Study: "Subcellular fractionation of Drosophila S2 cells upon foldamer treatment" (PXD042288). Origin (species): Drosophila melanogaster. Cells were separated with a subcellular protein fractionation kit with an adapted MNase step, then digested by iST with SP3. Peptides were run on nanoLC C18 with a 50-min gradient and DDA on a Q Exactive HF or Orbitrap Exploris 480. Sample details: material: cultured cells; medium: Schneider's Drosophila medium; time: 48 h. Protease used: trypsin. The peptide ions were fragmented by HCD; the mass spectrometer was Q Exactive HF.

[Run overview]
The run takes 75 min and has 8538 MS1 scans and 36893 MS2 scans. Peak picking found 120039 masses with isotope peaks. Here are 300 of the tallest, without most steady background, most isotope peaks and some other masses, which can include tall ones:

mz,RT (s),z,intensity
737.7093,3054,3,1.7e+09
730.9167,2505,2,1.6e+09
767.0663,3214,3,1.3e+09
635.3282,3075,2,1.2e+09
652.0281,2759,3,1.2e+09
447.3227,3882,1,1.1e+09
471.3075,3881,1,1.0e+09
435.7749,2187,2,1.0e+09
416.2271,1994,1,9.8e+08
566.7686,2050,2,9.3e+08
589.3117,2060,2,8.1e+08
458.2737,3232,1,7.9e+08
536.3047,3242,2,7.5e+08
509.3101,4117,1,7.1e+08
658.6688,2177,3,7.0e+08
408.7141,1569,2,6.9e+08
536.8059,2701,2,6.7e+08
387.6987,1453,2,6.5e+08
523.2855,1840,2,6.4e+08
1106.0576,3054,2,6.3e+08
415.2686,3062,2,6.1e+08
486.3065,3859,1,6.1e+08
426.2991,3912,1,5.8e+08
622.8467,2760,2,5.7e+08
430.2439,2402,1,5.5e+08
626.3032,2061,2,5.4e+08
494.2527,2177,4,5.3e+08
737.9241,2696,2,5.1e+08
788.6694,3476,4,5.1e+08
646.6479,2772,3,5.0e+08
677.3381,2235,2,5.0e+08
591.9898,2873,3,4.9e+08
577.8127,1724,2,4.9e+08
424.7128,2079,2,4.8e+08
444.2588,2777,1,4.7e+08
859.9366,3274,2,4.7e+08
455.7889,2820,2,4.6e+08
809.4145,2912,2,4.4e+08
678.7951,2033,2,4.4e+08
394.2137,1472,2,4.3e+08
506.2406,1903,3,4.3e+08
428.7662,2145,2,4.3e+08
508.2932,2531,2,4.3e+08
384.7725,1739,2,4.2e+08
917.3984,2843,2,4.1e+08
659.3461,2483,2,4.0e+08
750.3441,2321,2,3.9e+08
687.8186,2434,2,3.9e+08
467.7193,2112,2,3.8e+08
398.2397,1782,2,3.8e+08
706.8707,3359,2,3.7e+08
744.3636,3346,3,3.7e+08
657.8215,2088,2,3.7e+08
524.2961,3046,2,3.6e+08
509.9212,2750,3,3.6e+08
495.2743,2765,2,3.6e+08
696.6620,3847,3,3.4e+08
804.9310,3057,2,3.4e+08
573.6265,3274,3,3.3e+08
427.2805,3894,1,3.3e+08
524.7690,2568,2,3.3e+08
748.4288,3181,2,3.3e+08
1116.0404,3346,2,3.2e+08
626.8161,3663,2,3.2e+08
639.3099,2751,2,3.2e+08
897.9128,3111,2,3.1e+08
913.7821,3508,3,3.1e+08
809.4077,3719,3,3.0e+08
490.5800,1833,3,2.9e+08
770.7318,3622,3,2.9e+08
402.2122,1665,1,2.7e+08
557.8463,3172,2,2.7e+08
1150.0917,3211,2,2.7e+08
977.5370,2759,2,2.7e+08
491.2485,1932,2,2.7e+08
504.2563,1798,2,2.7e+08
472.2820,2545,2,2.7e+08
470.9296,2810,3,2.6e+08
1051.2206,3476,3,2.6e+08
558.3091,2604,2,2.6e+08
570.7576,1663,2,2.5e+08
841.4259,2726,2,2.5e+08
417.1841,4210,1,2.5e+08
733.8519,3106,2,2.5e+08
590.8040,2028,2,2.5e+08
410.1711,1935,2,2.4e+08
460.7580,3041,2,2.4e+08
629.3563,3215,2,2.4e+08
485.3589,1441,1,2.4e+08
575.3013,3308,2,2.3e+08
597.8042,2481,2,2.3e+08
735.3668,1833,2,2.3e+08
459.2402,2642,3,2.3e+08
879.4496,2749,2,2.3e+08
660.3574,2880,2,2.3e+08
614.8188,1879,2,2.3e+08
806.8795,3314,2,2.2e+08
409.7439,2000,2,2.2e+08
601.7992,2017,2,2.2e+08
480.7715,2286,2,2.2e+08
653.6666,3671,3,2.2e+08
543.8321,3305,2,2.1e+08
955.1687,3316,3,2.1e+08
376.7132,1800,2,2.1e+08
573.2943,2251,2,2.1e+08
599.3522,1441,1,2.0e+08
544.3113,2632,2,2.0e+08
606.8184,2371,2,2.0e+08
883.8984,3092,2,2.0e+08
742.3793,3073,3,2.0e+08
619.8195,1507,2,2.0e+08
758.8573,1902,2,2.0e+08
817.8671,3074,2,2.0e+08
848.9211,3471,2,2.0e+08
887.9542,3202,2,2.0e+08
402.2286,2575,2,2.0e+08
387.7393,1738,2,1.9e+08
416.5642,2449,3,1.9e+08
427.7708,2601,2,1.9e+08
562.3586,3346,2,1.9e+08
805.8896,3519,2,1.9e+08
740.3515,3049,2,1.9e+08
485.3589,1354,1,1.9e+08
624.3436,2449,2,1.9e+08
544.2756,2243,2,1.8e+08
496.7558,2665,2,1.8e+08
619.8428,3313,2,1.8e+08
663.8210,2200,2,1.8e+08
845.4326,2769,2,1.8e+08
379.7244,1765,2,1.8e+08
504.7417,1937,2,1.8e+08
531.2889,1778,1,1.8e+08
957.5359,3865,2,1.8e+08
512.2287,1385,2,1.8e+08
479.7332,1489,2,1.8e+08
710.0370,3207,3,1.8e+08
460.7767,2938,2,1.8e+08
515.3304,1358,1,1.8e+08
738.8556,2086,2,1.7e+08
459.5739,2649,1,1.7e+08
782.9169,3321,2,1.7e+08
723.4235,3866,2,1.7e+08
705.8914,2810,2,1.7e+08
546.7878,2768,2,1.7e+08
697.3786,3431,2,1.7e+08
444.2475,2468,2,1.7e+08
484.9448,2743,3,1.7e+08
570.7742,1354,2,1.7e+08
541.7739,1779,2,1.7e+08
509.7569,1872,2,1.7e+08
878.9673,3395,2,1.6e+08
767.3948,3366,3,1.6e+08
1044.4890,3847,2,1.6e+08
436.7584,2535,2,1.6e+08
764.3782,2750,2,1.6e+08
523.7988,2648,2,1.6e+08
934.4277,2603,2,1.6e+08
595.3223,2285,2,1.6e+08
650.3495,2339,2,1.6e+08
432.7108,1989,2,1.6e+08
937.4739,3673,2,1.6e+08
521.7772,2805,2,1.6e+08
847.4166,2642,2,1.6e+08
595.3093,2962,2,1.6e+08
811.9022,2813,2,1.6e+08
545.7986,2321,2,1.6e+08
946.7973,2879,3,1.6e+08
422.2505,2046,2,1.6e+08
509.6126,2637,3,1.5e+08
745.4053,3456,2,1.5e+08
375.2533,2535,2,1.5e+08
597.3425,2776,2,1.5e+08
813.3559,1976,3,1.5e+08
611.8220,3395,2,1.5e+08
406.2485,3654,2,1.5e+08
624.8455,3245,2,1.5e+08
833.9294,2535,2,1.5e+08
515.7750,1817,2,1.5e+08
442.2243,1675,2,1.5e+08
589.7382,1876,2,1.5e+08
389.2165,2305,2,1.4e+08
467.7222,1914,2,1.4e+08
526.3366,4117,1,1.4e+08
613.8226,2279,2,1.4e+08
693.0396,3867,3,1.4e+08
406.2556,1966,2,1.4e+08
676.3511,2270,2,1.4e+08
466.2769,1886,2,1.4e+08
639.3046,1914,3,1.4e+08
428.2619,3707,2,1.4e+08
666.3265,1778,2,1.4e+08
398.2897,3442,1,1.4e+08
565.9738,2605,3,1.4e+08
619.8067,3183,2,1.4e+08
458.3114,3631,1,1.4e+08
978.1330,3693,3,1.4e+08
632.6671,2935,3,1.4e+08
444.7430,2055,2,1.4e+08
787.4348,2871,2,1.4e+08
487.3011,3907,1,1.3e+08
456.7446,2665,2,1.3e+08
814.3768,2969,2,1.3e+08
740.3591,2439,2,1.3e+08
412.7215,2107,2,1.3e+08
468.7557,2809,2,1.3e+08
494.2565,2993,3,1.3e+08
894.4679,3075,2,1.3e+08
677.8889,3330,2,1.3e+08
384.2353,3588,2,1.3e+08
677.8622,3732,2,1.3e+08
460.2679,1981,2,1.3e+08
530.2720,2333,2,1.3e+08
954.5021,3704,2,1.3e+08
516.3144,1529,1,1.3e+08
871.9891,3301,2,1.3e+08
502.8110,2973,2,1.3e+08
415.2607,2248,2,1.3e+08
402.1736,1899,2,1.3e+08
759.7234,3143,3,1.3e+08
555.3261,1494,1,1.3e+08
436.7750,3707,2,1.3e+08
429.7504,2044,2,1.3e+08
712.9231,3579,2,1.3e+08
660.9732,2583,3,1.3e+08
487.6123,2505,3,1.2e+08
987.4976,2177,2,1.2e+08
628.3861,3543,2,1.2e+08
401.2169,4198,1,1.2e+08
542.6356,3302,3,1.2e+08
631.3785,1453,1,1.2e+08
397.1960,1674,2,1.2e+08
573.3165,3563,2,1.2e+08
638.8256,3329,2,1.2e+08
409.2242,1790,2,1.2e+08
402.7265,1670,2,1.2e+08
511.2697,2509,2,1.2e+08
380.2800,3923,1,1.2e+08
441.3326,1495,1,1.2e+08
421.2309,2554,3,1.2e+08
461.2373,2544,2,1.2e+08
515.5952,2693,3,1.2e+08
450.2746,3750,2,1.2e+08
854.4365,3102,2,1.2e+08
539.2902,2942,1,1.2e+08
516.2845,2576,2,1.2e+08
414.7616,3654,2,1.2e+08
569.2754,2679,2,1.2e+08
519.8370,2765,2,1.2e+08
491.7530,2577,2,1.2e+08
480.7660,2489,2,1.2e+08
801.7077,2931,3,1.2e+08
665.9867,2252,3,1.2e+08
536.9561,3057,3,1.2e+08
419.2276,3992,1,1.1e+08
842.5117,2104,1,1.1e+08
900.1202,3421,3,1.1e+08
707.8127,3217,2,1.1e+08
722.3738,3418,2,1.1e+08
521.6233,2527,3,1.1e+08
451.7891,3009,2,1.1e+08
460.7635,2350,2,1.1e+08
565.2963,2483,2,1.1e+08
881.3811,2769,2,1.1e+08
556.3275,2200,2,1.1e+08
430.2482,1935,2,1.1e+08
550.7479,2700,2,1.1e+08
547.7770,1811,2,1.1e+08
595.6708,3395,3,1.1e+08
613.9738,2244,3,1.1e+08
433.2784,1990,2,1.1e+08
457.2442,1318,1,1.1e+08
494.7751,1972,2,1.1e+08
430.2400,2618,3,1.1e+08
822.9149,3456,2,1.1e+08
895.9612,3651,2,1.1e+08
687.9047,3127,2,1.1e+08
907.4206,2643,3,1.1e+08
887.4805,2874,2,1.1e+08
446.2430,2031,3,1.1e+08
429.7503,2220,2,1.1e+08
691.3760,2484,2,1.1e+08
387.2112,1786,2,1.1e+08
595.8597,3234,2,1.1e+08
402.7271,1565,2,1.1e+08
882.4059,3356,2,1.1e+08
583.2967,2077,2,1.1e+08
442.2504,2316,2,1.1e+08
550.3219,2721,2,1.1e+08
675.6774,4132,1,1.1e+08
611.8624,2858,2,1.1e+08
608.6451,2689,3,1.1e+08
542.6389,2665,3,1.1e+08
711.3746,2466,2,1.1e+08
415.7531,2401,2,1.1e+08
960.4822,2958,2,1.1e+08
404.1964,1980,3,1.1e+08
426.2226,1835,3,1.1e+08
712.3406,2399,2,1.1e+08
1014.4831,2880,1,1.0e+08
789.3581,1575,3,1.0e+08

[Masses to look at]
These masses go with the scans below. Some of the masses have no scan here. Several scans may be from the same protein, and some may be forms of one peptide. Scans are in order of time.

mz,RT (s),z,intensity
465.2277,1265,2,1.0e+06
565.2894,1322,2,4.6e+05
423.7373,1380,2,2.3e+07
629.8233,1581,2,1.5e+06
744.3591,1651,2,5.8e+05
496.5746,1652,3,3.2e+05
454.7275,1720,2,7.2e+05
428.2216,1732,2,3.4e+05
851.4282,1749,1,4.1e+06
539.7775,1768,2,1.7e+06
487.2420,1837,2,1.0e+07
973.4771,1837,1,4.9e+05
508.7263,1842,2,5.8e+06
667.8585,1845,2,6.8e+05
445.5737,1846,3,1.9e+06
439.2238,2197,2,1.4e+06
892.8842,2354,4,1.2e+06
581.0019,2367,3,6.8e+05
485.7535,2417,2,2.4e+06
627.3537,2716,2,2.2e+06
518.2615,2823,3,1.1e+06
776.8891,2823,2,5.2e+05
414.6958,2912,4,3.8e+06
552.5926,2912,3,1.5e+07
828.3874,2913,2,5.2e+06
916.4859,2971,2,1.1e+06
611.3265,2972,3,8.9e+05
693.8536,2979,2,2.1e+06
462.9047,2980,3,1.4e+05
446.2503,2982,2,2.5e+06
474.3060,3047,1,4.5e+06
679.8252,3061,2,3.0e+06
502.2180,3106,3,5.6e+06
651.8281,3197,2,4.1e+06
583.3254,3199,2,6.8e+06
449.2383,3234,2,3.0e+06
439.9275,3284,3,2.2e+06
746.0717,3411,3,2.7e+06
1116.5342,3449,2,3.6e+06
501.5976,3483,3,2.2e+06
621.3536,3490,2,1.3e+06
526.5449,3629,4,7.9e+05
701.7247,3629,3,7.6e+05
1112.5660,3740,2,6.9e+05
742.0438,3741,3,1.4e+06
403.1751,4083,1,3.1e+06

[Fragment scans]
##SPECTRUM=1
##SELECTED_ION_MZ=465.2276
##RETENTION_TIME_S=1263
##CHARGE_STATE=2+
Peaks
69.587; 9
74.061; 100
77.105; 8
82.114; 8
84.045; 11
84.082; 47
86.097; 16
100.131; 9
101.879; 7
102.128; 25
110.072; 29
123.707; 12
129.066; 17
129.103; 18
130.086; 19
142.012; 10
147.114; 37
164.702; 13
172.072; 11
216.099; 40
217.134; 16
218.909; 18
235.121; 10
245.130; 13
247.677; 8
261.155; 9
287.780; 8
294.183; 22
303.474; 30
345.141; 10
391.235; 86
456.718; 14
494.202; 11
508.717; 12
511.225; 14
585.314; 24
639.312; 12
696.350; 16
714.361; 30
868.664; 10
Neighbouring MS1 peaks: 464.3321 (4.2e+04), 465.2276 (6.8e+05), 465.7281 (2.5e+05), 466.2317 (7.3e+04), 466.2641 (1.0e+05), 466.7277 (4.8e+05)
Putative peptide: TNEGHPFK - 99%
Annotated peaks: 74.061 -> a1, 84.045 -> E-H2O immonium, 84.082 -> K-NH3 immonium, 110.072 -> H immonium, 129.103 -> y1-H2O, 130.086 -> y1-NH3, 147.114 -> y1, 216.099 -> b2, 217.134 -> internal PF-CO, 235.121 -> internal HP, 245.130 -> internal PF, 294.183 -> y2, 345.141 -> b3, 391.235 -> y3, 456.718 -> p-NH3++, 585.314 -> y5, 696.350 -> y6-H2O, 714.361 -> y6

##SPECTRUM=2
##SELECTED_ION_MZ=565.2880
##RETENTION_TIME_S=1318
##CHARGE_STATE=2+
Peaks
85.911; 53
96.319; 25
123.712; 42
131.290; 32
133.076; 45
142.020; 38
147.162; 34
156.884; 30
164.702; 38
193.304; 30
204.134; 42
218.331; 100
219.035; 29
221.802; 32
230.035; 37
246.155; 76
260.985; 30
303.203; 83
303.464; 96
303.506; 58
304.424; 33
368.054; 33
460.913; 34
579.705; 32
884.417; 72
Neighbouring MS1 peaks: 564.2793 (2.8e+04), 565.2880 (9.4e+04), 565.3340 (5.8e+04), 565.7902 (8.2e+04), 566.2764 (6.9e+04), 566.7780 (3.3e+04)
Putative peptide: unassigned

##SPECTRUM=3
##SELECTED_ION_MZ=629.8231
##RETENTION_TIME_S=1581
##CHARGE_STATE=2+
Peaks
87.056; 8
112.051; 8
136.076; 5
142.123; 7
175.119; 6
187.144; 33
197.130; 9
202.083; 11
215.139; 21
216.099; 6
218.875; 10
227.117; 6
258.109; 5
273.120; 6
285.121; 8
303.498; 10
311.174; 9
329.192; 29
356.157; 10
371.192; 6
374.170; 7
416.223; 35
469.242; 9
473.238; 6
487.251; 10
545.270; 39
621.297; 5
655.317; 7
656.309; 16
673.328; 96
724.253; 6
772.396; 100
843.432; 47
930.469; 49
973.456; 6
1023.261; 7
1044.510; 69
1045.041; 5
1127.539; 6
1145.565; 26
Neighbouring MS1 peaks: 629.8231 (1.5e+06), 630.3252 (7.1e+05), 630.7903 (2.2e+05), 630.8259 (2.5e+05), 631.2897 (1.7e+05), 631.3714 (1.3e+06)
Putative peptide: ITNSAVQESPGR - 99%
Annotated peaks: 87.056 -> N immonium, 175.119 -> y1, 187.144 -> a2, 197.130 -> b2-H2O, 202.083 -> internal NS, 215.139 -> b2, 216.099 -> internal TN, 258.109 -> internal QE, 273.120 -> internal NSA, 311.174 -> b3-H2O, 329.192 -> y3, 374.170 -> internal TNSA, 416.223 -> y4, 469.242 -> b5-H2O, 487.251 -> b5, 545.270 -> y5, 655.317 -> y6-H2O, 656.309 -> y6-NH3, 673.328 -> y6, 772.396 -> y7, 843.432 -> b8, 930.469 -> b9, 1044.510 -> y10, 1127.539 -> y11-H2O, 1145.565 -> y11

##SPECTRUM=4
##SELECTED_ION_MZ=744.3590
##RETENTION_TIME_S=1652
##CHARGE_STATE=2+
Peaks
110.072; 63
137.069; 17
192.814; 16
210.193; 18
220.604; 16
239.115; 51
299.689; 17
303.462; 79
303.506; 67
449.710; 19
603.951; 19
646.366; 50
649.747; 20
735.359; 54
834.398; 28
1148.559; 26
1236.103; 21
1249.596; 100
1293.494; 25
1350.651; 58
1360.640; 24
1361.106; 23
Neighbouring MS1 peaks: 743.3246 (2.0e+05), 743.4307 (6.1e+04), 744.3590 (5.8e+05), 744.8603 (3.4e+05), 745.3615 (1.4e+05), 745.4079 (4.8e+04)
Putative peptide: HTTNSLSESNEIR - 90%
Annotated peaks: 110.072 -> H immonium, 239.115 -> b2, 735.359 -> p-H2O++, 834.398 -> y7, 1148.559 -> y10, 1249.596 -> y11, 1350.651 -> y12

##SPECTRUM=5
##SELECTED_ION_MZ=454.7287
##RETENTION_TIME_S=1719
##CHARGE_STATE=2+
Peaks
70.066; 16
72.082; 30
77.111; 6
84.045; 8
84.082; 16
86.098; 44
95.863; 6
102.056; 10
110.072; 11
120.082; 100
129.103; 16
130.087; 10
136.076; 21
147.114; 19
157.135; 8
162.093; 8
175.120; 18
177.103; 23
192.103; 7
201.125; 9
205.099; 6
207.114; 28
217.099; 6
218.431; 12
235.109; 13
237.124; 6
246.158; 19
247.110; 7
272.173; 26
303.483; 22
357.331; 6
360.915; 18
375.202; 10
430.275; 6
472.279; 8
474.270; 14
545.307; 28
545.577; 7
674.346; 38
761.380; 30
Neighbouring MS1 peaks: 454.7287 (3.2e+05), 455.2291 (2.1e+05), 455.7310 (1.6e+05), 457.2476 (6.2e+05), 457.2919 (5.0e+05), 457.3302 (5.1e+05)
Putative peptide: FSEAVEAR - 99%
Annotated peaks: 72.082 -> V immonium, 84.045 -> E-H2O immonium, 102.056 -> E immonium, 120.082 -> F immonium, 175.120 -> y1, 207.114 -> a2, 217.099 -> b2-H2O, 235.109 -> b2, 246.158 -> y2, 375.202 -> y3, 474.270 -> y4, 545.307 -> y5, 674.346 -> y6, 761.380 -> y7

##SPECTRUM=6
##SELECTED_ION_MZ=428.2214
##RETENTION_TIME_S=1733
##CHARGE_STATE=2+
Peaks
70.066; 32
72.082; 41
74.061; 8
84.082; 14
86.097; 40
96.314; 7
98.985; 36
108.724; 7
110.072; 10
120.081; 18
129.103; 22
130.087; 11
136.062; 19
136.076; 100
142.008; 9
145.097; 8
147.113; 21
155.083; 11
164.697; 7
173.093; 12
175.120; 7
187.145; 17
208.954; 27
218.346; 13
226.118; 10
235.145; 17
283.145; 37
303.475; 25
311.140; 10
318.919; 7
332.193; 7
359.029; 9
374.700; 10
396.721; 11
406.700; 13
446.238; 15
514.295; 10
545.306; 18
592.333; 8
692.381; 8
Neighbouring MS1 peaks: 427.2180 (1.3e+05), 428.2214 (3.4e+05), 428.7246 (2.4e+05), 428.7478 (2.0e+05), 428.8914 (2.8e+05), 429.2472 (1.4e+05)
Putative peptide: YFVNANK - 99%
Annotated peaks: 72.082 -> V immonium, 84.082 -> K-NH3 immonium, 120.081 -> F immonium, 129.103 -> y1-H2O, 130.087 -> y1-NH3, 136.076 -> Y immonium, 147.113 -> y1, 283.145 -> a2, 311.140 -> b2, 332.193 -> y3, 446.238 -> y4, 545.306 -> y5, 692.381 -> y6

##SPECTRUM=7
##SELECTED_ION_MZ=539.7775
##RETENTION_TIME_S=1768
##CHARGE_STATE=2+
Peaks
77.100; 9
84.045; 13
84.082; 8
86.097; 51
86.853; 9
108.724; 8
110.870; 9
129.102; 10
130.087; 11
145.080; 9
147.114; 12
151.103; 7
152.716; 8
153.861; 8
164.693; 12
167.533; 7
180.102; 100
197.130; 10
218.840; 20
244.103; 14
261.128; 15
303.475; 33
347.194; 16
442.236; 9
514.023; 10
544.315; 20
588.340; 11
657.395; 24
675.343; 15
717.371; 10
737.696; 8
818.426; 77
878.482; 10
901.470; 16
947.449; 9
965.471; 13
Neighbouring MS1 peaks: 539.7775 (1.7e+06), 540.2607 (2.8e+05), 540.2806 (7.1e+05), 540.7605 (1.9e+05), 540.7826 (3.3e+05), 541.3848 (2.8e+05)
Putative peptide: LM(ox)TEQLAEK - 99%
Annotated peaks: 84.045 -> E-H2O immonium, 84.082 -> K-NH3 immonium, 86.097 -> L/I immonium, 129.102 -> y1-H2O, 130.087 -> y1-NH3, 147.114 -> y1, 197.130 -> b2-CH4SO, 261.128 -> b2, 347.194 -> y3, 588.340 -> y5, 717.371 -> y6, 818.426 -> y7, 901.470 -> y8-CH4SO, 947.449 -> y8-H2O, 965.471 -> y8

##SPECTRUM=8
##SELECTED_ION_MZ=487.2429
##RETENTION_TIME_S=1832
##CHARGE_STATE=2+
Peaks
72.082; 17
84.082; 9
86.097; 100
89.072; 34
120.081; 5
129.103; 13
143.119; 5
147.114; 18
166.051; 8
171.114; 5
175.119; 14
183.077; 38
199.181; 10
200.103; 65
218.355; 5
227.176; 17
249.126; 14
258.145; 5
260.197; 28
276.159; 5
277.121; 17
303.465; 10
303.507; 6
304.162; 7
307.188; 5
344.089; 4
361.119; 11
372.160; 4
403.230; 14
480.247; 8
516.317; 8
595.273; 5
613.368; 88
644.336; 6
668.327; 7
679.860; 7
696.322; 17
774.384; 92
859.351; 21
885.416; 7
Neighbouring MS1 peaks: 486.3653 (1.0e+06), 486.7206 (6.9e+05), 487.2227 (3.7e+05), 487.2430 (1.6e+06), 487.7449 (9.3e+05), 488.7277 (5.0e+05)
Putative peptide: AQC[+58.0055]PIVER - 90%
Annotated peaks: 72.082 -> V immonium, 86.097 -> L/I immonium, 175.119 -> y1, 183.077 -> b2-NH3, 200.103 -> b2, 304.162 -> y2, 307.188 -> y5++, 344.089 -> b3-NH3, 361.119 -> b3, 372.160 -> internal C[+58.0055]PI, 403.230 -> y3, 516.317 -> y4, 613.368 -> y5, 774.384 -> y6, 885.416 -> y7-NH3

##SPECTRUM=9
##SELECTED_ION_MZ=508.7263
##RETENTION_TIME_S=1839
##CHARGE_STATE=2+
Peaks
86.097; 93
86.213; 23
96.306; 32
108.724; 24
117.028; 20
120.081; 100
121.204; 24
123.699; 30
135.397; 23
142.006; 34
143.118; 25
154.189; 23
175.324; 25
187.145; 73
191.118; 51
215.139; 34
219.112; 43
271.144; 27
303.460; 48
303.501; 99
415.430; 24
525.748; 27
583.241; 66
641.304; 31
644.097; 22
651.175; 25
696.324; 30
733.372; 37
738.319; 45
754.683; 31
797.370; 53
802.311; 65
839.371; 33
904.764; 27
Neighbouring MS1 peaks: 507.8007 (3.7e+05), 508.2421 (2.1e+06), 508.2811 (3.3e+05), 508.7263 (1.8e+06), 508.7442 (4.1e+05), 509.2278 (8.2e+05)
Putative peptide: LTC[+58.0055]SLM[+15.9949]M[+15.9949]K - 90%
Annotated peaks: 86.097 -> L/I immonium, 187.145 -> a2, 215.139 -> b2, 641.304 -> y5, 738.319 -> y6-CH4SO, 802.311 -> y6

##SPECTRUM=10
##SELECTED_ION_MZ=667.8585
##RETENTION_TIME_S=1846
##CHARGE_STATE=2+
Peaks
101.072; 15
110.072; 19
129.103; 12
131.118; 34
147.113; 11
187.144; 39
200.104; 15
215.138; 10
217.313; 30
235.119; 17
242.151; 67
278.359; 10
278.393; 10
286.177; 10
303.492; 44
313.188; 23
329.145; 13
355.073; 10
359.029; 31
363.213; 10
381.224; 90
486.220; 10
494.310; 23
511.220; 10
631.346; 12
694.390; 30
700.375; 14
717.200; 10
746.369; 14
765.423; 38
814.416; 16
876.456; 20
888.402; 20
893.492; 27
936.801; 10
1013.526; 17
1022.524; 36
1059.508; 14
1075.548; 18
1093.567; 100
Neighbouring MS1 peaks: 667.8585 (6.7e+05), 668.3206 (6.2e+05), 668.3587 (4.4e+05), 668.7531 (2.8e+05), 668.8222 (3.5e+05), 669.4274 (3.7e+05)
Putative peptide: LQAEQAAELPHK - 99%
Annotated peaks: 101.072 -> Q immonium, 110.072 -> H immonium, 129.103 -> y1-H2O, 147.113 -> y1, 200.104 -> internal QA, 235.119 -> internal PH, 242.151 -> b2, 313.188 -> b3, 329.145 -> internal QAE, 363.213 -> y3-H2O, 381.224 -> y3, 494.310 -> y4, 694.390 -> y6, 765.423 -> y7, 876.456 -> y8-NH3, 893.492 -> y8, 1022.524 -> y9, 1075.548 -> y10-H2O, 1093.567 -> y10

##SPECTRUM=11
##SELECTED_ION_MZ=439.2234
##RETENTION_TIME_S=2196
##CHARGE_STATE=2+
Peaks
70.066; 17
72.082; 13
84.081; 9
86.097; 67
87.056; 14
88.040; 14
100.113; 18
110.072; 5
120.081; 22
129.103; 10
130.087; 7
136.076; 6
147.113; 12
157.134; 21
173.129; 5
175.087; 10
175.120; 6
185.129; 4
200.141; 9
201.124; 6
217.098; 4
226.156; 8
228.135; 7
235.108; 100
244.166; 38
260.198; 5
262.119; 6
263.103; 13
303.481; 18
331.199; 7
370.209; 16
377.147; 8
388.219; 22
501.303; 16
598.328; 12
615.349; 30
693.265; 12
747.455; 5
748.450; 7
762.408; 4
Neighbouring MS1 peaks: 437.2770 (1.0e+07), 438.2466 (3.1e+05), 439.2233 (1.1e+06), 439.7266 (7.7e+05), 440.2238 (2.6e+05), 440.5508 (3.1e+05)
Putative peptide: DFNIGSPK - 99%
Annotated peaks: 70.066 -> P immonium, 84.081 -> K-NH3 immonium, 86.097 -> L/I immonium, 87.056 -> N immonium, 88.040 -> a1, 120.081 -> F immonium, 129.103 -> y1-H2O, 130.087 -> y1-NH3, 147.113 -> y1, 200.141 -> internal NI-CO, 226.156 -> y2-H2O, 228.135 -> internal NI, 235.108 -> a2, 244.166 -> y2, 262.119 -> internal FN, 263.103 -> b2, 331.199 -> y3, 370.209 -> y4-H2O, 377.147 -> b3, 388.219 -> y4, 501.303 -> y5, 615.349 -> y6

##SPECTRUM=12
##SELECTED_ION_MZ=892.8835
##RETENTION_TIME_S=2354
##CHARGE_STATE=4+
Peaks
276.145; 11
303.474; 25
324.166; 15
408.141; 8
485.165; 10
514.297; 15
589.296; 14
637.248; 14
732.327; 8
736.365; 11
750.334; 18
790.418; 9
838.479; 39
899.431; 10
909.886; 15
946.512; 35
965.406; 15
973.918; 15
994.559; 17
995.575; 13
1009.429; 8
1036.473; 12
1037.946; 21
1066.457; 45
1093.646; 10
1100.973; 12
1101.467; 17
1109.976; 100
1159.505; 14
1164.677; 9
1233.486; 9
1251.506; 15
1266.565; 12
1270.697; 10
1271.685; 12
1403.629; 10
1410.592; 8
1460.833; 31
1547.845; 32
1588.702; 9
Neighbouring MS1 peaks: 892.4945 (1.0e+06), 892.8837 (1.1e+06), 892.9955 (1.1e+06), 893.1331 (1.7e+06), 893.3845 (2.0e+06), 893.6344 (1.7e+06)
Putative peptide: AYEDSALGGDTGNVSGGAQDDNAHTEHYFANEQK - 90%
Annotated peaks: 408.141 -> internal YED, 589.296 -> y5, 637.248 -> b6, 732.327 -> b7-H2O, 736.365 -> y6, 750.334 -> b7, 899.431 -> y7, 909.886 -> y15++, 965.406 -> y16-NH3++, 973.918 -> y16++, 1009.429 -> y17++, 1036.473 -> y8, 1037.946 -> y18++, 1066.457 -> y19++, 1100.973 -> y20-H2O++, 1101.467 -> y20-NH3++, 1109.976 -> y20++, 1159.505 -> y21++, 1233.486 -> b13-H2O, 1251.506 -> b13, 1266.565 -> y10, 1403.629 -> y11, 1588.702 -> y13
Probably co-isolated: HVSPAGAAVGVPLNPAQAK, charge 2, m/z 892.50; its peaks: 324.166 -> b3, 514.297 -> y5, 790.418 -> b9, 838.479 -> y8, 946.512 -> b11, 1164.677 -> y12, 1270.697 -> b14, 1547.845 -> y17

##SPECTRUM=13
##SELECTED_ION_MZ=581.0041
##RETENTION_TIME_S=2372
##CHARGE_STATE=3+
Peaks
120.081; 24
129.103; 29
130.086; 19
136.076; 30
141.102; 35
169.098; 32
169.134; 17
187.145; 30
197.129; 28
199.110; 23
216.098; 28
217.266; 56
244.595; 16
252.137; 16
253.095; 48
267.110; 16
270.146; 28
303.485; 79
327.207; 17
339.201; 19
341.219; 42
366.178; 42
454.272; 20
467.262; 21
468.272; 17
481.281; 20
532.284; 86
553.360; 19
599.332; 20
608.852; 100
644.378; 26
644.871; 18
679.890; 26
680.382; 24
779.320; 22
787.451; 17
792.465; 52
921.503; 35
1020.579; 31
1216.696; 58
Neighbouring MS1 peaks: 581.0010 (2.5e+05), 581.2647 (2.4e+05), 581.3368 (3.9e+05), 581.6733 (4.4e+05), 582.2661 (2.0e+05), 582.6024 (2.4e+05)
Putative peptide: APTIAAPVVEPKPEPPK - 99%
Annotated peaks: 129.103 -> y1-H2O, 130.086 -> y1-NH3, 141.102 -> a2, 169.098 -> b2, 169.134 -> internal PV-CO, 197.129 -> internal PV, 199.110 -> internal PT, 252.137 -> b3-H2O, 270.146 -> b3, 339.201 -> y6-H2O++, 341.219 -> y3, 454.272 -> b5, 608.852 -> y11++, 644.378 -> y12++, 679.890 -> y13++, 792.465 -> y7, 921.503 -> y8, 1020.579 -> y9, 1216.696 -> y11

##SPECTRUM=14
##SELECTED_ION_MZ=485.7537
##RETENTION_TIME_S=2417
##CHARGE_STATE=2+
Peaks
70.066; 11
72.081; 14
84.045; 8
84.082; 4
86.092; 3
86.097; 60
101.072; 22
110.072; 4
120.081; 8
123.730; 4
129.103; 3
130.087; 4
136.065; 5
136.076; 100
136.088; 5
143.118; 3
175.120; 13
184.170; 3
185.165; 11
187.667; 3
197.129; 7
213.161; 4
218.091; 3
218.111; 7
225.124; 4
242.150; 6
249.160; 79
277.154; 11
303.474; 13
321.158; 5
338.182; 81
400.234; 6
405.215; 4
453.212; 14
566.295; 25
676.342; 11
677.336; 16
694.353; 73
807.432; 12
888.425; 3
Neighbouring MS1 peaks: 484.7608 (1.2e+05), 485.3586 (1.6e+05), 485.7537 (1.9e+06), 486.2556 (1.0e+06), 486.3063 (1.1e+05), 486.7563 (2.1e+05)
Putative peptide: YLQIDYR - 99%
Annotated peaks: 84.045 -> Q-NH3 immonium, 86.097 -> L/I immonium, 101.072 -> Q immonium, 136.076 -> Y immonium, 175.120 -> y1, 242.150 -> internal LQ, 249.160 -> a2, 277.154 -> b2, 321.158 -> y2-NH3, 338.182 -> y2, 405.215 -> b3, 453.212 -> y3, 566.295 -> y4, 676.342 -> y5-H2O, 677.336 -> y5-NH3, 694.353 -> y5, 807.432 -> y6

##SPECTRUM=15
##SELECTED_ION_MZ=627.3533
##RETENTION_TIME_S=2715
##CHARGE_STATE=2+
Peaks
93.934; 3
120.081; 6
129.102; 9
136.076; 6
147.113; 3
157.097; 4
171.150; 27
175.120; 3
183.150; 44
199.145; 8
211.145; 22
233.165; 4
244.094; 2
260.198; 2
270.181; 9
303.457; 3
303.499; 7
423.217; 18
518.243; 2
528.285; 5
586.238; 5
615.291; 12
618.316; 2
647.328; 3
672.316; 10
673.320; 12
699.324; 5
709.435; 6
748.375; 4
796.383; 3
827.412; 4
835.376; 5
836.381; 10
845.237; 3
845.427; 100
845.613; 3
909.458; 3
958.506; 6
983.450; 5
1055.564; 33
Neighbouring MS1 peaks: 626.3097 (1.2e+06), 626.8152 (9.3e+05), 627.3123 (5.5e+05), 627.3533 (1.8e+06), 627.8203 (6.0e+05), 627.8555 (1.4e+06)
Putative peptide: VVPLPTEEELK - 99%
Annotated peaks: 129.102 -> y1-H2O, 147.113 -> y1, 171.150 -> a2, 183.150 -> internal PL-CO, 199.145 -> b2, 211.145 -> internal PL, 260.198 -> y2, 423.217 -> y7++, 528.285 -> y9++, 586.238 -> internal PTEEE, 647.328 -> y5, 699.324 -> internal PTEEEL, 748.375 -> y6, 827.412 -> y7-H2O, 845.427 -> y7, 958.506 -> y8, 1055.564 -> y9

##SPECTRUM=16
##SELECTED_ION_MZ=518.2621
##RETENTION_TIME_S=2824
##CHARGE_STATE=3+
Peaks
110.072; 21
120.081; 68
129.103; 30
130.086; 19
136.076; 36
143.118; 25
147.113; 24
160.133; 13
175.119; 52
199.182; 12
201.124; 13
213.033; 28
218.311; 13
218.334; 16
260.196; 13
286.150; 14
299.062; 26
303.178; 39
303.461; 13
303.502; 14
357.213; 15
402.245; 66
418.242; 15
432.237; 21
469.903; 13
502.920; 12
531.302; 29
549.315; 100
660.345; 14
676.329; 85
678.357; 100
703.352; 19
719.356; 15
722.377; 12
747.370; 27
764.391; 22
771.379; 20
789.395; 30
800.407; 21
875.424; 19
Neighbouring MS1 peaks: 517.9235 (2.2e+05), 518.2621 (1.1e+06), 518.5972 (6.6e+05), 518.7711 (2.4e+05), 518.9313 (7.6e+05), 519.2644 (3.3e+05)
Putative peptide: KLDFGDAQEFVQR - 99%
Annotated peaks: 120.081 -> F immonium, 175.119 -> y1, 286.150 -> y2-NH3, 303.178 -> y2, 357.213 -> b3, 402.245 -> y3, 531.302 -> y4-H2O, 549.315 -> y4, 660.345 -> y5-H2O, 676.329 -> b6, 678.357 -> y5, 747.370 -> b7, 789.395 -> y6-NH3, 875.424 -> b8

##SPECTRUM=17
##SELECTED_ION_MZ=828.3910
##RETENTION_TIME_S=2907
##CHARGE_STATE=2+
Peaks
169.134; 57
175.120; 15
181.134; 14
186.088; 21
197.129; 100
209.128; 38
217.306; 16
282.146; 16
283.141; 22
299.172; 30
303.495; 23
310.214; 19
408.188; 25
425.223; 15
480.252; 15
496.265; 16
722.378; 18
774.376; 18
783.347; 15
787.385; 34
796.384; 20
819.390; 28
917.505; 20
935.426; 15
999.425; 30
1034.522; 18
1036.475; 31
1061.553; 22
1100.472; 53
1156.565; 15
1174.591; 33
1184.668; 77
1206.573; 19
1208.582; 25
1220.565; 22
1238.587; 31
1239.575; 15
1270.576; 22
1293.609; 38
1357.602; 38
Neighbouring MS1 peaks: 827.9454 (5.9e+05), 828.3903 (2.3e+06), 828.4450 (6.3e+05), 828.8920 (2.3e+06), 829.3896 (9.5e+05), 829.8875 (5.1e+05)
Putative peptide: QGISGLTTDFM(ox)NAER - 99%
Annotated peaks: 175.120 -> y1, 186.088 -> b2, 282.146 -> b3-NH3, 299.172 -> b3, 783.347 -> y6, 819.390 -> p-H2O++, 935.426 -> y8-CH4SO, 999.425 -> y8, 1036.475 -> y9-CH4SO, 1100.472 -> y9, 1206.573 -> y11-CH4SO, 1270.576 -> y11, 1293.609 -> y12-CH4SO, 1357.602 -> y12

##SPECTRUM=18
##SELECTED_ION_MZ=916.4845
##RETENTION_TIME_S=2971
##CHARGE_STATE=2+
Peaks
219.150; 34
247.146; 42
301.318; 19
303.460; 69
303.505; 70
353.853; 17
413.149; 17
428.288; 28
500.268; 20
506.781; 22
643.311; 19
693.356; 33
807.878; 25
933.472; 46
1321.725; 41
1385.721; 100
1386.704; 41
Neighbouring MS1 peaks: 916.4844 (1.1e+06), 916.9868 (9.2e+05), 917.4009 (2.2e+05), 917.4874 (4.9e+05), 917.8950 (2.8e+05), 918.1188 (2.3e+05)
Putative peptide: FVVTPGNALGM(ox)TGPVVEK - 60%
Annotated peaks: 219.150 -> a2, 247.146 -> b2, 693.356 -> y14++, 933.472 -> y9, 1385.721 -> y14

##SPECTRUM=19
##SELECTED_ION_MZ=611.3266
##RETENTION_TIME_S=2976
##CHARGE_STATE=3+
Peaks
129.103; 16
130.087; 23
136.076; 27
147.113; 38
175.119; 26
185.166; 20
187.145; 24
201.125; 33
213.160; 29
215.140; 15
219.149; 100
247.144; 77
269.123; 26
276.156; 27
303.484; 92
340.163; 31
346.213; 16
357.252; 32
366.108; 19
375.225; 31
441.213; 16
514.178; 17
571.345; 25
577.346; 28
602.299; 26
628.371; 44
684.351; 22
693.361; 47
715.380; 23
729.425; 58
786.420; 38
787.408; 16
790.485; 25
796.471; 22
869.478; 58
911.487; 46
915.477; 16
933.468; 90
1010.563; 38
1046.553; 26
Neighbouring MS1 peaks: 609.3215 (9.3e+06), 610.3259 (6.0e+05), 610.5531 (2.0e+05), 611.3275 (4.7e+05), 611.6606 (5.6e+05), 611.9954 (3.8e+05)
Putative peptide: FVVTPGNALGM(ox)TGPVVEK - 99%
Annotated peaks: 129.103 -> y1-H2O, 130.087 -> y1-NH3, 147.113 -> y1, 201.125 -> internal VT, 219.149 -> a2, 247.144 -> b2, 269.123 -> internal PGN, 276.156 -> y2, 340.163 -> internal PGNA, 346.213 -> b3, 375.225 -> y3, 571.345 -> y5, 628.371 -> y6, 684.351 -> y14-H2O++, 693.361 -> y14++, 715.380 -> b7, 729.425 -> y7, 786.420 -> b8, 869.478 -> y9-CH4SO, 915.477 -> y9-H2O, 933.468 -> y9, 1046.553 -> y10

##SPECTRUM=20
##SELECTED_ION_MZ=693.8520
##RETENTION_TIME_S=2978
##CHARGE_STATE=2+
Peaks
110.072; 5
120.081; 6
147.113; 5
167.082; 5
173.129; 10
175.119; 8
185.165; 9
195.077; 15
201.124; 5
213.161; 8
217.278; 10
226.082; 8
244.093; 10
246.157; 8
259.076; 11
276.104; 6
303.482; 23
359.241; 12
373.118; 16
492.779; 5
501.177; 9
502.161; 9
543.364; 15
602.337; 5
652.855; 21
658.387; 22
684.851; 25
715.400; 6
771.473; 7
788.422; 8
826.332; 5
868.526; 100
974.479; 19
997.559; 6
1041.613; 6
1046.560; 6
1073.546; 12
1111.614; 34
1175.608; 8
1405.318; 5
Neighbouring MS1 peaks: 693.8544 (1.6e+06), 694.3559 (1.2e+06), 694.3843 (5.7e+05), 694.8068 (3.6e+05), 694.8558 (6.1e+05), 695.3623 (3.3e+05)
Putative peptide: QM(ox)NEPIDAILAR - 90%
Annotated peaks: 175.119 -> y1, 226.082 -> internal NE-H2O, 244.093 -> internal NE, 246.157 -> y2, 259.076 -> b2-NH3, 276.104 -> b2, 359.241 -> y3, 373.118 -> b3-NH3, 501.177 -> b4-H2O, 502.161 -> b4-NH3, 543.364 -> y5, 658.387 -> y6, 684.851 -> p-H2O++, 771.473 -> y7, 868.526 -> y8, 1111.614 -> y10

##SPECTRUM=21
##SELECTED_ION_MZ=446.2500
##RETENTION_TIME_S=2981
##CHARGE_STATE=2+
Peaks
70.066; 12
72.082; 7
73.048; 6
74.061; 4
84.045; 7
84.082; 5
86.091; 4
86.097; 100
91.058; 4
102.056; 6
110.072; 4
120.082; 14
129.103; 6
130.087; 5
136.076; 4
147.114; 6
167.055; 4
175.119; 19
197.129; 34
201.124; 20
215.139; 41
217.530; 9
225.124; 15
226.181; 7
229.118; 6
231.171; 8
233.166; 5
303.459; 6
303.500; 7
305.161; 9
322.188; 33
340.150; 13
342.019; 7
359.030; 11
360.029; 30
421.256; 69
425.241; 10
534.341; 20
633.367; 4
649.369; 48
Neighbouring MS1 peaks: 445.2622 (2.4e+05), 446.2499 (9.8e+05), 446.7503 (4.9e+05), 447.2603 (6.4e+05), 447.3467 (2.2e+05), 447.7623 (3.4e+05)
Putative peptide: ELDIVFR - 99%
Annotated peaks: 72.082 -> V immonium, 84.045 -> E-H2O immonium, 86.097 -> L/I immonium, 102.056 -> a1, 120.082 -> F immonium, 175.119 -> y1, 201.124 -> internal LD-CO, 215.139 -> a2, 225.124 -> b2-H2O, 229.118 -> internal LD, 305.161 -> y2-NH3, 322.188 -> y2, 340.150 -> b3-H2O, 421.256 -> y3, 534.341 -> y4, 649.369 -> y5

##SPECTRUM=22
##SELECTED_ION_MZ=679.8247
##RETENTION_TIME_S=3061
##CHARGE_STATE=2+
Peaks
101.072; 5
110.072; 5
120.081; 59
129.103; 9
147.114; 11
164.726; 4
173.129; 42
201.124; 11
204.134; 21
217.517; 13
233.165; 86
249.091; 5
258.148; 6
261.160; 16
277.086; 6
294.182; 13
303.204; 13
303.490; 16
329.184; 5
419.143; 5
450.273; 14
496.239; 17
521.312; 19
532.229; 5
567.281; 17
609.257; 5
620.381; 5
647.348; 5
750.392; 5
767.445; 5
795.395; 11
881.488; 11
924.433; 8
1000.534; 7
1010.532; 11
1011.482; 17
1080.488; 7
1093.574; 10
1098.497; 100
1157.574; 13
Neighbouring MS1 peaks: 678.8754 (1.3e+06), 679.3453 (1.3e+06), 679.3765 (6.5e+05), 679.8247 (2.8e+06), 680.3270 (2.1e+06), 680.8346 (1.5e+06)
Putative peptide: FISSEDLASDFK - 99%
Annotated peaks: 120.081 -> F immonium, 129.103 -> y1-H2O, 147.114 -> y1, 173.129 -> internal IS-CO, 201.124 -> internal IS, 233.165 -> a2, 261.160 -> b2, 294.182 -> y2, 419.143 -> internal SSED, 496.239 -> y4, 567.281 -> y5, 795.395 -> y7, 924.433 -> y8, 1011.482 -> y9, 1080.488 -> y10-H2O, 1098.497 -> y10

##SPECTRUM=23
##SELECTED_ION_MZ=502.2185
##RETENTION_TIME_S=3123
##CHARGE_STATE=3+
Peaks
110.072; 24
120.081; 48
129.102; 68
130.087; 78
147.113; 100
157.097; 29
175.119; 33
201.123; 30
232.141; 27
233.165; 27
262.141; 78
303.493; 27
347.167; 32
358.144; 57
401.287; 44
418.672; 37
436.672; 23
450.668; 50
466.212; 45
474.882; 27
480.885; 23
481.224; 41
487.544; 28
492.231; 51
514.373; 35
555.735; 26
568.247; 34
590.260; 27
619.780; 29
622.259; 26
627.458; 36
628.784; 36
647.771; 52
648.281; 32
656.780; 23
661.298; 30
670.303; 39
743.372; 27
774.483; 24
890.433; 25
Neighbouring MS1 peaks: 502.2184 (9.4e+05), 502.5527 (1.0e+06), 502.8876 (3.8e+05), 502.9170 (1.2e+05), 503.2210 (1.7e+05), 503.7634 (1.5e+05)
Putative peptide: unknown

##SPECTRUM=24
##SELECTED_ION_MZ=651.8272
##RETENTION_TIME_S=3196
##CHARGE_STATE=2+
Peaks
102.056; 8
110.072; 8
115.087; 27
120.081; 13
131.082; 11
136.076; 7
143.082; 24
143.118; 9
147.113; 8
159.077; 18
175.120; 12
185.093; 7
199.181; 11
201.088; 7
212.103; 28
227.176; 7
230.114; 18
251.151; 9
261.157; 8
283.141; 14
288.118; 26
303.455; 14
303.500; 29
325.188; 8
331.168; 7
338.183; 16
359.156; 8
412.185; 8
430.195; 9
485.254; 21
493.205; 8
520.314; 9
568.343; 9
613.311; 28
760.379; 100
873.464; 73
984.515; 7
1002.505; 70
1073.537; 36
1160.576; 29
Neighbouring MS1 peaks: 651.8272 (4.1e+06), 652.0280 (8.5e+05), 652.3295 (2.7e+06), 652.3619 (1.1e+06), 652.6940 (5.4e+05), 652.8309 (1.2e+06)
Putative peptide: AASAEIFQFYR - 99%
Annotated peaks: 102.056 -> E immonium, 115.087 -> a2, 120.081 -> F immonium, 131.082 -> internal AS-CO, 136.076 -> Y immonium, 143.082 -> b2, 159.077 -> internal AS, 175.120 -> y1, 201.088 -> internal AE, 212.103 -> b3-H2O, 230.114 -> b3, 283.141 -> b4-H2O, 288.118 -> internal SAE, 338.183 -> y2, 359.156 -> internal ASAE, 412.185 -> b5-H2O, 430.195 -> b5, 485.254 -> y3, 613.311 -> y4, 760.379 -> y5, 873.464 -> y6, 1002.505 -> y7, 1073.537 -> y8, 1160.576 -> y9

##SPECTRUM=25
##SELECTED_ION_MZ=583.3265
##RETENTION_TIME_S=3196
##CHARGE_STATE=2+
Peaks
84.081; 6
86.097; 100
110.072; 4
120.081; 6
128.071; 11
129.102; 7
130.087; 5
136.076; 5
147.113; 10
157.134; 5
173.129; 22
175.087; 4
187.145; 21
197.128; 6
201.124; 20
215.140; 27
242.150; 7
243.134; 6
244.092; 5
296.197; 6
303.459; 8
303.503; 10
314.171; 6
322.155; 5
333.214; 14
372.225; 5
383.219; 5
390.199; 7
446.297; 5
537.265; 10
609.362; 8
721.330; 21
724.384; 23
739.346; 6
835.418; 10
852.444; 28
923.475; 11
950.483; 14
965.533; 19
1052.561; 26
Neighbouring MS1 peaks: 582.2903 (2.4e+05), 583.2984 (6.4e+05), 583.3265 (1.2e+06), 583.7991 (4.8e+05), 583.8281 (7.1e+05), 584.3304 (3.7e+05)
Putative peptide: ISLQDYISVK - 99%
Annotated peaks: 84.081 -> K-NH3 immonium, 86.097 -> L/I immonium, 129.102 -> y1-H2O, 130.087 -> y1-NH3, 136.076 -> Y immonium, 147.113 -> y1, 173.129 -> a2, 201.124 -> b2, 242.150 -> internal LQ, 244.092 -> internal QD, 296.197 -> b3-H2O, 333.214 -> y3, 446.297 -> y4, 609.362 -> y5, 724.384 -> y6, 835.418 -> y7-NH3, 852.444 -> y7, 965.533 -> y8, 1052.561 -> y9

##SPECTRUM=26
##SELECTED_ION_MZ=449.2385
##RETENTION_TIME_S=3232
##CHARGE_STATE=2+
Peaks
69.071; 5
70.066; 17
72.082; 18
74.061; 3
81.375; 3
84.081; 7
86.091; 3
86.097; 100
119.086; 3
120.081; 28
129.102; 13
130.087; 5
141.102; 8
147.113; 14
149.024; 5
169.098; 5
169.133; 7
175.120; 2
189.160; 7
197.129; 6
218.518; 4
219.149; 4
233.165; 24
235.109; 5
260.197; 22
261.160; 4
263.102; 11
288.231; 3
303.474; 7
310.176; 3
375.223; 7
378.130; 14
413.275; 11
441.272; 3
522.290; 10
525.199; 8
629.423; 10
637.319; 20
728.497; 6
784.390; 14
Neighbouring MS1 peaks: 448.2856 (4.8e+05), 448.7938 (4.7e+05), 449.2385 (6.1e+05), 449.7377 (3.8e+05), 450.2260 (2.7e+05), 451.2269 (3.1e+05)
Putative peptide: IFDFDLK - 99%
Annotated peaks: 84.081 -> K-NH3 immonium, 86.097 -> L/I immonium, 120.081 -> F immonium, 129.102 -> y1-H2O, 130.087 -> y1-NH3, 147.113 -> y1, 233.165 -> a2, 235.109 -> internal FD-CO, 260.197 -> y2, 261.160 -> b2, 263.102 -> internal FD, 375.223 -> y3, 378.130 -> internal DFD, 522.290 -> y4, 525.199 -> internal FDFD, 637.319 -> y5, 784.390 -> y6

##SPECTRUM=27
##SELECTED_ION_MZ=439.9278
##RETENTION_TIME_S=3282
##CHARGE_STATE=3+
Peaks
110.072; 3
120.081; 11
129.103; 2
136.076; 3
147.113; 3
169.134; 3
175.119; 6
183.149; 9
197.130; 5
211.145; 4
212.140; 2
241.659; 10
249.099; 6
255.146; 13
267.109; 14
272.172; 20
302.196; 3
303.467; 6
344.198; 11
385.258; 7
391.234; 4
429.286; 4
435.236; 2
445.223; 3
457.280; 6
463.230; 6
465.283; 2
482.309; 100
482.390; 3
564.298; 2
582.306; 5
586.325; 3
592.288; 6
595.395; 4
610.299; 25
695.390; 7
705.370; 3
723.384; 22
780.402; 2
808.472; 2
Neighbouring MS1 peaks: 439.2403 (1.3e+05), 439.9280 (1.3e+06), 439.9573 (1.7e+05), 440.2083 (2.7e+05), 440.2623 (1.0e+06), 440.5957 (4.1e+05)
Putative peptide: EHPVFLLPLPR - 99%
Annotated peaks: 110.072 -> H immonium, 120.081 -> F immonium, 169.134 -> internal PV-CO, 175.119 -> y1, 183.149 -> internal LP-CO, 197.130 -> internal PV, 211.145 -> internal LP, 241.659 -> y4++, 249.099 -> b2-H2O, 255.146 -> y2-NH3, 267.109 -> b2, 272.172 -> y2, 344.198 -> internal PVF, 385.258 -> y3, 435.236 -> a4, 445.223 -> b4-H2O, 457.280 -> internal PVFL, 463.230 -> b4, 465.283 -> y4-NH3, 482.309 -> y4, 582.306 -> a5, 592.288 -> b5-H2O, 595.395 -> y5, 610.299 -> b5, 695.390 -> a6, 705.370 -> b6-H2O, 723.384 -> b6

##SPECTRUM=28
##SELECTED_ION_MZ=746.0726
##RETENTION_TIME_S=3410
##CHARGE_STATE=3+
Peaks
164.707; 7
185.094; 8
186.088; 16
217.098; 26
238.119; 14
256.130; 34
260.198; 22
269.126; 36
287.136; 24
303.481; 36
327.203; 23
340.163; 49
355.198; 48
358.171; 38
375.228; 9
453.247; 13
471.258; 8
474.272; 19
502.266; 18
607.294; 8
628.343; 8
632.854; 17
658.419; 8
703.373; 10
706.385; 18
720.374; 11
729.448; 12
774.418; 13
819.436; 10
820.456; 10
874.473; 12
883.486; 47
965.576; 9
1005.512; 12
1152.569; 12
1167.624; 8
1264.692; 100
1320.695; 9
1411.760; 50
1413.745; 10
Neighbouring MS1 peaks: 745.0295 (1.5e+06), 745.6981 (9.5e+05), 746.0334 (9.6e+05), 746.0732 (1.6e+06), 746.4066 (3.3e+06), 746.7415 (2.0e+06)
Putative peptide: ANTAIPSAVFPSDHVALVADLK - 99%
Annotated peaks: 185.094 -> internal PS, 186.088 -> b2, 238.119 -> internal PSA-H2O, 256.130 -> internal PSA, 260.198 -> y2, 269.126 -> b3-H2O, 287.136 -> b3, 340.163 -> b4-H2O, 355.198 -> internal PSAV, 358.171 -> b4, 375.228 -> y3, 453.247 -> b5-H2O, 471.258 -> b5, 502.266 -> internal PSAVF, 632.854 -> y12++, 658.419 -> y6, 706.385 -> y13++, 729.448 -> y7, 874.473 -> y17-H2O++, 883.486 -> y17++, 965.576 -> y9, 1167.624 -> y11, 1264.692 -> y12, 1411.760 -> y13

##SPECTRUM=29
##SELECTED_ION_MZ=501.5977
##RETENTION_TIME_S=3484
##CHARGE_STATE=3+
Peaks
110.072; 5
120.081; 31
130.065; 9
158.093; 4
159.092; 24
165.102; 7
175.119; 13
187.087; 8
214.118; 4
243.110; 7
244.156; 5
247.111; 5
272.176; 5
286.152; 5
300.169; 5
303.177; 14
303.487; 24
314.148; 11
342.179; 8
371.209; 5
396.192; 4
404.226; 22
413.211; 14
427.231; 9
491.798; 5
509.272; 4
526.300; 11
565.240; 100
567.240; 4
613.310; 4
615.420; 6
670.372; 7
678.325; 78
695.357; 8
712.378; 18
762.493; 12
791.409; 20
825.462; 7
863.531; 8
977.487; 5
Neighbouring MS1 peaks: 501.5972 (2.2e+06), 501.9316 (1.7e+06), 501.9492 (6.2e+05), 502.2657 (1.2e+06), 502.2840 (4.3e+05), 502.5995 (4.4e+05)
Putative peptide: VNQAIWLLC[+58.0055]TGAR - 65%; alternatively VNQAIWLIC[+58.0055]TGAR - 20%
Annotated peaks under the best match: 158.093 -> y1-NH3, 159.092 -> W immonium, 175.119 -> y1, 214.118 -> b2, 243.110 -> internal NQ, 272.176 -> internal IW-CO, 286.152 -> y3-NH3, 300.169 -> internal IW, 303.177 -> y3, 314.148 -> internal NQA, 342.179 -> b3, 371.209 -> internal AIW, 396.192 -> b4-NH3, 404.226 -> y4, 413.211 -> b4, 427.231 -> internal NQAI, 509.272 -> b5-NH3, 526.300 -> b5, 565.240 -> y5, 678.325 -> y6, 695.357 -> b6-NH3, 712.378 -> b6, 791.409 -> y7, 825.462 -> b7, 977.487 -> y8

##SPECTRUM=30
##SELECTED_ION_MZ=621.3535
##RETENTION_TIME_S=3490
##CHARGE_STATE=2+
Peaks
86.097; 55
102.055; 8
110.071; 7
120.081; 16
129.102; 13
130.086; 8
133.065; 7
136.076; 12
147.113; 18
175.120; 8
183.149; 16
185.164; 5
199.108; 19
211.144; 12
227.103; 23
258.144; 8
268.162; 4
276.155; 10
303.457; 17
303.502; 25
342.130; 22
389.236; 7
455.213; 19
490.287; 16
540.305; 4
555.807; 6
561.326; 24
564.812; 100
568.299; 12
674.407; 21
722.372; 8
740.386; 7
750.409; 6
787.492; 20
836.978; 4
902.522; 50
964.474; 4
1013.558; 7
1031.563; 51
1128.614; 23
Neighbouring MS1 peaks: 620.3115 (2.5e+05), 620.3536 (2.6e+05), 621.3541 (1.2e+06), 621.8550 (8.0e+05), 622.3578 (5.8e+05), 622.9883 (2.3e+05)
Putative peptide: LPEDLLATLEK - 99%
Annotated peaks: 86.097 -> L/I immonium, 102.055 -> E immonium, 129.102 -> y1-H2O, 130.086 -> y1-NH3, 147.113 -> y1, 183.149 -> a2, 199.108 -> internal PE-CO, 211.144 -> b2, 227.103 -> internal PE, 258.144 -> y2-H2O, 276.155 -> y2, 342.130 -> internal PED, 389.236 -> y3, 455.213 -> b4, 490.287 -> y4, 540.305 -> a5, 555.807 -> y10-H2O++, 561.326 -> y5, 564.812 -> y10++, 568.299 -> b5, 674.407 -> y6, 787.492 -> y7, 902.522 -> y8, 1013.558 -> y9-H2O, 1031.563 -> y9, 1128.614 -> y10

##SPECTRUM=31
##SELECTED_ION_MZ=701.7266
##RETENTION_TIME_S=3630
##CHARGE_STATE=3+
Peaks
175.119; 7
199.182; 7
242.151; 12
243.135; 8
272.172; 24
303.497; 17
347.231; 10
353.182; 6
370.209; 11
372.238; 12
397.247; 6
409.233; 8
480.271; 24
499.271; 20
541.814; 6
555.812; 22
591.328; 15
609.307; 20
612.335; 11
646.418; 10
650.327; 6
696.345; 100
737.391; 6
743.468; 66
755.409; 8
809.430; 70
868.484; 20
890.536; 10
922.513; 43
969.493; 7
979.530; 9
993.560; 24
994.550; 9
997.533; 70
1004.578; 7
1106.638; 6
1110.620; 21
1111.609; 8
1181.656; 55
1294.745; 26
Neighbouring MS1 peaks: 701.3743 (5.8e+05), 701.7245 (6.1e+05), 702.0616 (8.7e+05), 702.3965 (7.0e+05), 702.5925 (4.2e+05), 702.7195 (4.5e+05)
Putative peptide: EAAIRDVLELALLSEAHPR - 99%
Annotated peaks: 175.119 -> y1, 243.135 -> internal LE, 272.172 -> y2, 409.233 -> y3, 480.271 -> y4, 499.271 -> b9++, 555.812 -> b10++, 591.328 -> b11++, 609.307 -> y5, 696.345 -> y6, 737.391 -> b7-H2O, 755.409 -> b7, 809.430 -> y7, 868.484 -> b8, 922.513 -> y8, 979.530 -> b9-H2O, 993.560 -> y9, 997.533 -> b9, 1106.638 -> y10, 1110.620 -> b10, 1181.656 -> b11, 1294.745 -> b12

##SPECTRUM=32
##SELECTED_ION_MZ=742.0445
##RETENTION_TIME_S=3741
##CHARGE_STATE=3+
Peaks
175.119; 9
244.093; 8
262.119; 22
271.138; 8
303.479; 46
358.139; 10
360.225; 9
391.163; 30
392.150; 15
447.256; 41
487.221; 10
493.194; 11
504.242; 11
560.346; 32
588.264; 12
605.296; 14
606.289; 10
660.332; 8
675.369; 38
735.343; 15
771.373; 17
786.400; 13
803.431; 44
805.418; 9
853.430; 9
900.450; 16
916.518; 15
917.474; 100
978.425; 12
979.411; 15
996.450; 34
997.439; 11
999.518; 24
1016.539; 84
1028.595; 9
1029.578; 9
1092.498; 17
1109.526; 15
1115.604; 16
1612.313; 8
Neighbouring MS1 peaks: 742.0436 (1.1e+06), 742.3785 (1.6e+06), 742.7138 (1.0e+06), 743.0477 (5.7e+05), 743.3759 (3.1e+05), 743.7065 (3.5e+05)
Putative peptide: FNELTFEDLVVNQDISNVK - 99%
Annotated peaks: 244.093 -> internal NE, 262.119 -> b2, 358.139 -> internal NQD, 360.225 -> y3, 391.163 -> b3, 392.150 -> internal FED, 447.256 -> y4, 487.221 -> b4-NH3, 493.194 -> internal TFED, 504.242 -> b4, 560.346 -> y5, 588.264 -> b5-NH3, 605.296 -> b5, 675.369 -> y6, 735.343 -> b6-NH3, 786.400 -> y7-NH3, 803.431 -> y7, 900.450 -> y8-NH3, 917.474 -> y8, 978.425 -> b8-H2O, 979.411 -> b8-NH3, 996.450 -> b8, 999.518 -> y9-NH3, 1016.539 -> y9, 1092.498 -> b9-NH3, 1109.526 -> b9, 1115.604 -> y10

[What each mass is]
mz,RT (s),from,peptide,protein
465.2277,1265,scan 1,TNEGHPFK,Rtnl1
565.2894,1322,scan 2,not assigned,-
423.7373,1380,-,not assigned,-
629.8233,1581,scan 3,ITNSAVQESPGR,"2',5'-phosphodiesterase 12 (Q8T471)"
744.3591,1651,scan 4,HTTNSLSESNEIR,"2',5'-phosphodiesterase 12 (Q8T471)"
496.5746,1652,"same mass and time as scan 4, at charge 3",HTTNSLSESNEIR,"2',5'-phosphodiesterase 12 (Q8T471)"
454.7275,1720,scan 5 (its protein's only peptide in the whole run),FSEAVEAR,alpha-Man-Ia (rests on one peptide)
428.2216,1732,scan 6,YFVNANK,CG9135 protein (Q9VMI5)
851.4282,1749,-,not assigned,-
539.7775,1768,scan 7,LM(ox)TEQLAEK,"2',5'-phosphodiesterase 12 (Q8T471)"
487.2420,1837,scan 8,AQC[+58.0055]PIVER,RpS5a (or a close relative)
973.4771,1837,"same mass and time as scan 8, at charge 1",AQC[+58.0055]PIVER,RpS5a (or a close relative)
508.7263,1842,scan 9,LTC[+58.0055]SLM[+15.9949]M[+15.9949]K,RpS5a
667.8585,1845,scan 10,LQAEQAAELPHK,anon2A5
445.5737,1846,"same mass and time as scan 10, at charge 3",LQAEQAAELPHK,anon2A5
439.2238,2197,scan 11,DFNIGSPK,"2',5'-phosphodiesterase 12 (Q8T471)"
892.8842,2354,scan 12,AYEDSALGGDTGNVSGGAQDDNAHTEHYFANEQK,Rtnl1
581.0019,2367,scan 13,APTIAAPVVEPKPEPPK,Rtnl1
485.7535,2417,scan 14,YLQIDYR,"2',5'-phosphodiesterase 12 (Q8T471)"
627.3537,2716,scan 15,VVPLPTEEELK,"2',5'-phosphodiesterase 12 (Q8T471)"
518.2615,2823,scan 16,KLDFGDAQEFVQR,Rtnl1
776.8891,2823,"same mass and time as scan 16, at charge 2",KLDFGDAQEFVQR,Rtnl1
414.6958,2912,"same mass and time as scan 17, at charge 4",QGISGLTTDFM(ox)NAER,Rtnl1
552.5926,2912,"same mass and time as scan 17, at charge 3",QGISGLTTDFM(ox)NAER,Rtnl1
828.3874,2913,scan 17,QGISGLTTDFM(ox)NAER,Rtnl1
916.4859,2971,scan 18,FVVTPGNALGM(ox)TGPVVEK (uncertain),"2',5'-phosphodiesterase 12 (Q8T471), if the peptide is right"
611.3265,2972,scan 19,FVVTPGNALGM(ox)TGPVVEK,"2',5'-phosphodiesterase 12 (Q8T471)"
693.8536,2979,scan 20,QM(ox)NEPIDAILAR,"2',5'-phosphodiesterase 12 (Q8T471)"
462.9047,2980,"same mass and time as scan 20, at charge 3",QM(ox)NEPIDAILAR,"2',5'-phosphodiesterase 12 (Q8T471)"
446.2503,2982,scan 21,ELDIVFR,"2',5'-phosphodiesterase 12 (Q8T471)"
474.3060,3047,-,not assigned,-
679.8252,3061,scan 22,FISSEDLASDFK,Rtnl1
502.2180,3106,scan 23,not assigned,-
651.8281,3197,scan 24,AASAEIFQFYR,Rrp46
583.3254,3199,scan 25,ISLQDYISVK,RpS5a
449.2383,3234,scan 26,IFDFDLK,"2',5'-phosphodiesterase 12 (Q8T471)"
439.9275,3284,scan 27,EHPVFLLPLPR,anon2A5
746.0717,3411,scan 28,ANTAIPSAVFPSDHVALVADLK,"2',5'-phosphodiesterase 12 (Q8T471)"
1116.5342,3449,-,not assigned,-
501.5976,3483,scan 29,VNQAIWLLC[+58.0055]TGAR (I or L uncertain),RpS5a (or a close relative)
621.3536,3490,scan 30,LPEDLLATLEK,CG9135 protein (Q9VMI5)
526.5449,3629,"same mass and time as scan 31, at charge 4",EAAIRDVLELALLSEAHPR,Rrp46
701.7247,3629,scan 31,EAAIRDVLELALLSEAHPR,Rrp46
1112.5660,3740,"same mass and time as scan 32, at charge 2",FNELTFEDLVVNQDISNVK,"2',5'-phosphodiesterase 12 (Q8T471)"
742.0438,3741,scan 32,FNELTFEDLVVNQDISNVK,"2',5'-phosphodiesterase 12 (Q8T471)"
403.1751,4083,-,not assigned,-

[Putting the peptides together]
- Scans 1, 12, 13, 16, 17 and 22: 6 peptides of Reticulon-like protein (Rtnl1, E1JHT6). These scans cover residues 26-72, 108-122, 261-272, 345-361 and 473-480 of its 607 residues.
- Scans 3, 4, 7, 11, 14, 15, 19, 20, 21, 26, 28 and 32: 12 peptides of 2',5'-phosphodiesterase 12 (CG31759, Q8T471). These scans cover residues 53-59, 76-87, 124-142, 227-256, 265-277, 306-312, 337-343, 472-479, 500-508 and 567-599 of its 603 residues. Scan 18 may belong here too.
- Scans 6 and 30: 2 peptides of CG9135 protein (Dmel\CG9135, Q9VMI5). These scans cover residues 64-74 and 261-267 of its 487 residues.
- Scans 8, 9, 25 and 29: 4 peptides of Small ribosomal subunit protein uS7A (RpS5a, Q24186). These scans cover residues 57-66, 88-103 and 171-183 of its 228 residues. 2 of the peptides could also come from a close relative.
- Scans 10 and 27: 2 peptides of RE28913p (anon2A5, Q9VES8). These scans cover residues 94-105 and 156-166 of its 278 residues.
- Scans 24 and 31: 2 peptides of GM01970p (Rrp46, Q95TW1). These scans cover residues 81-99 and 201-211 of its 233 residues.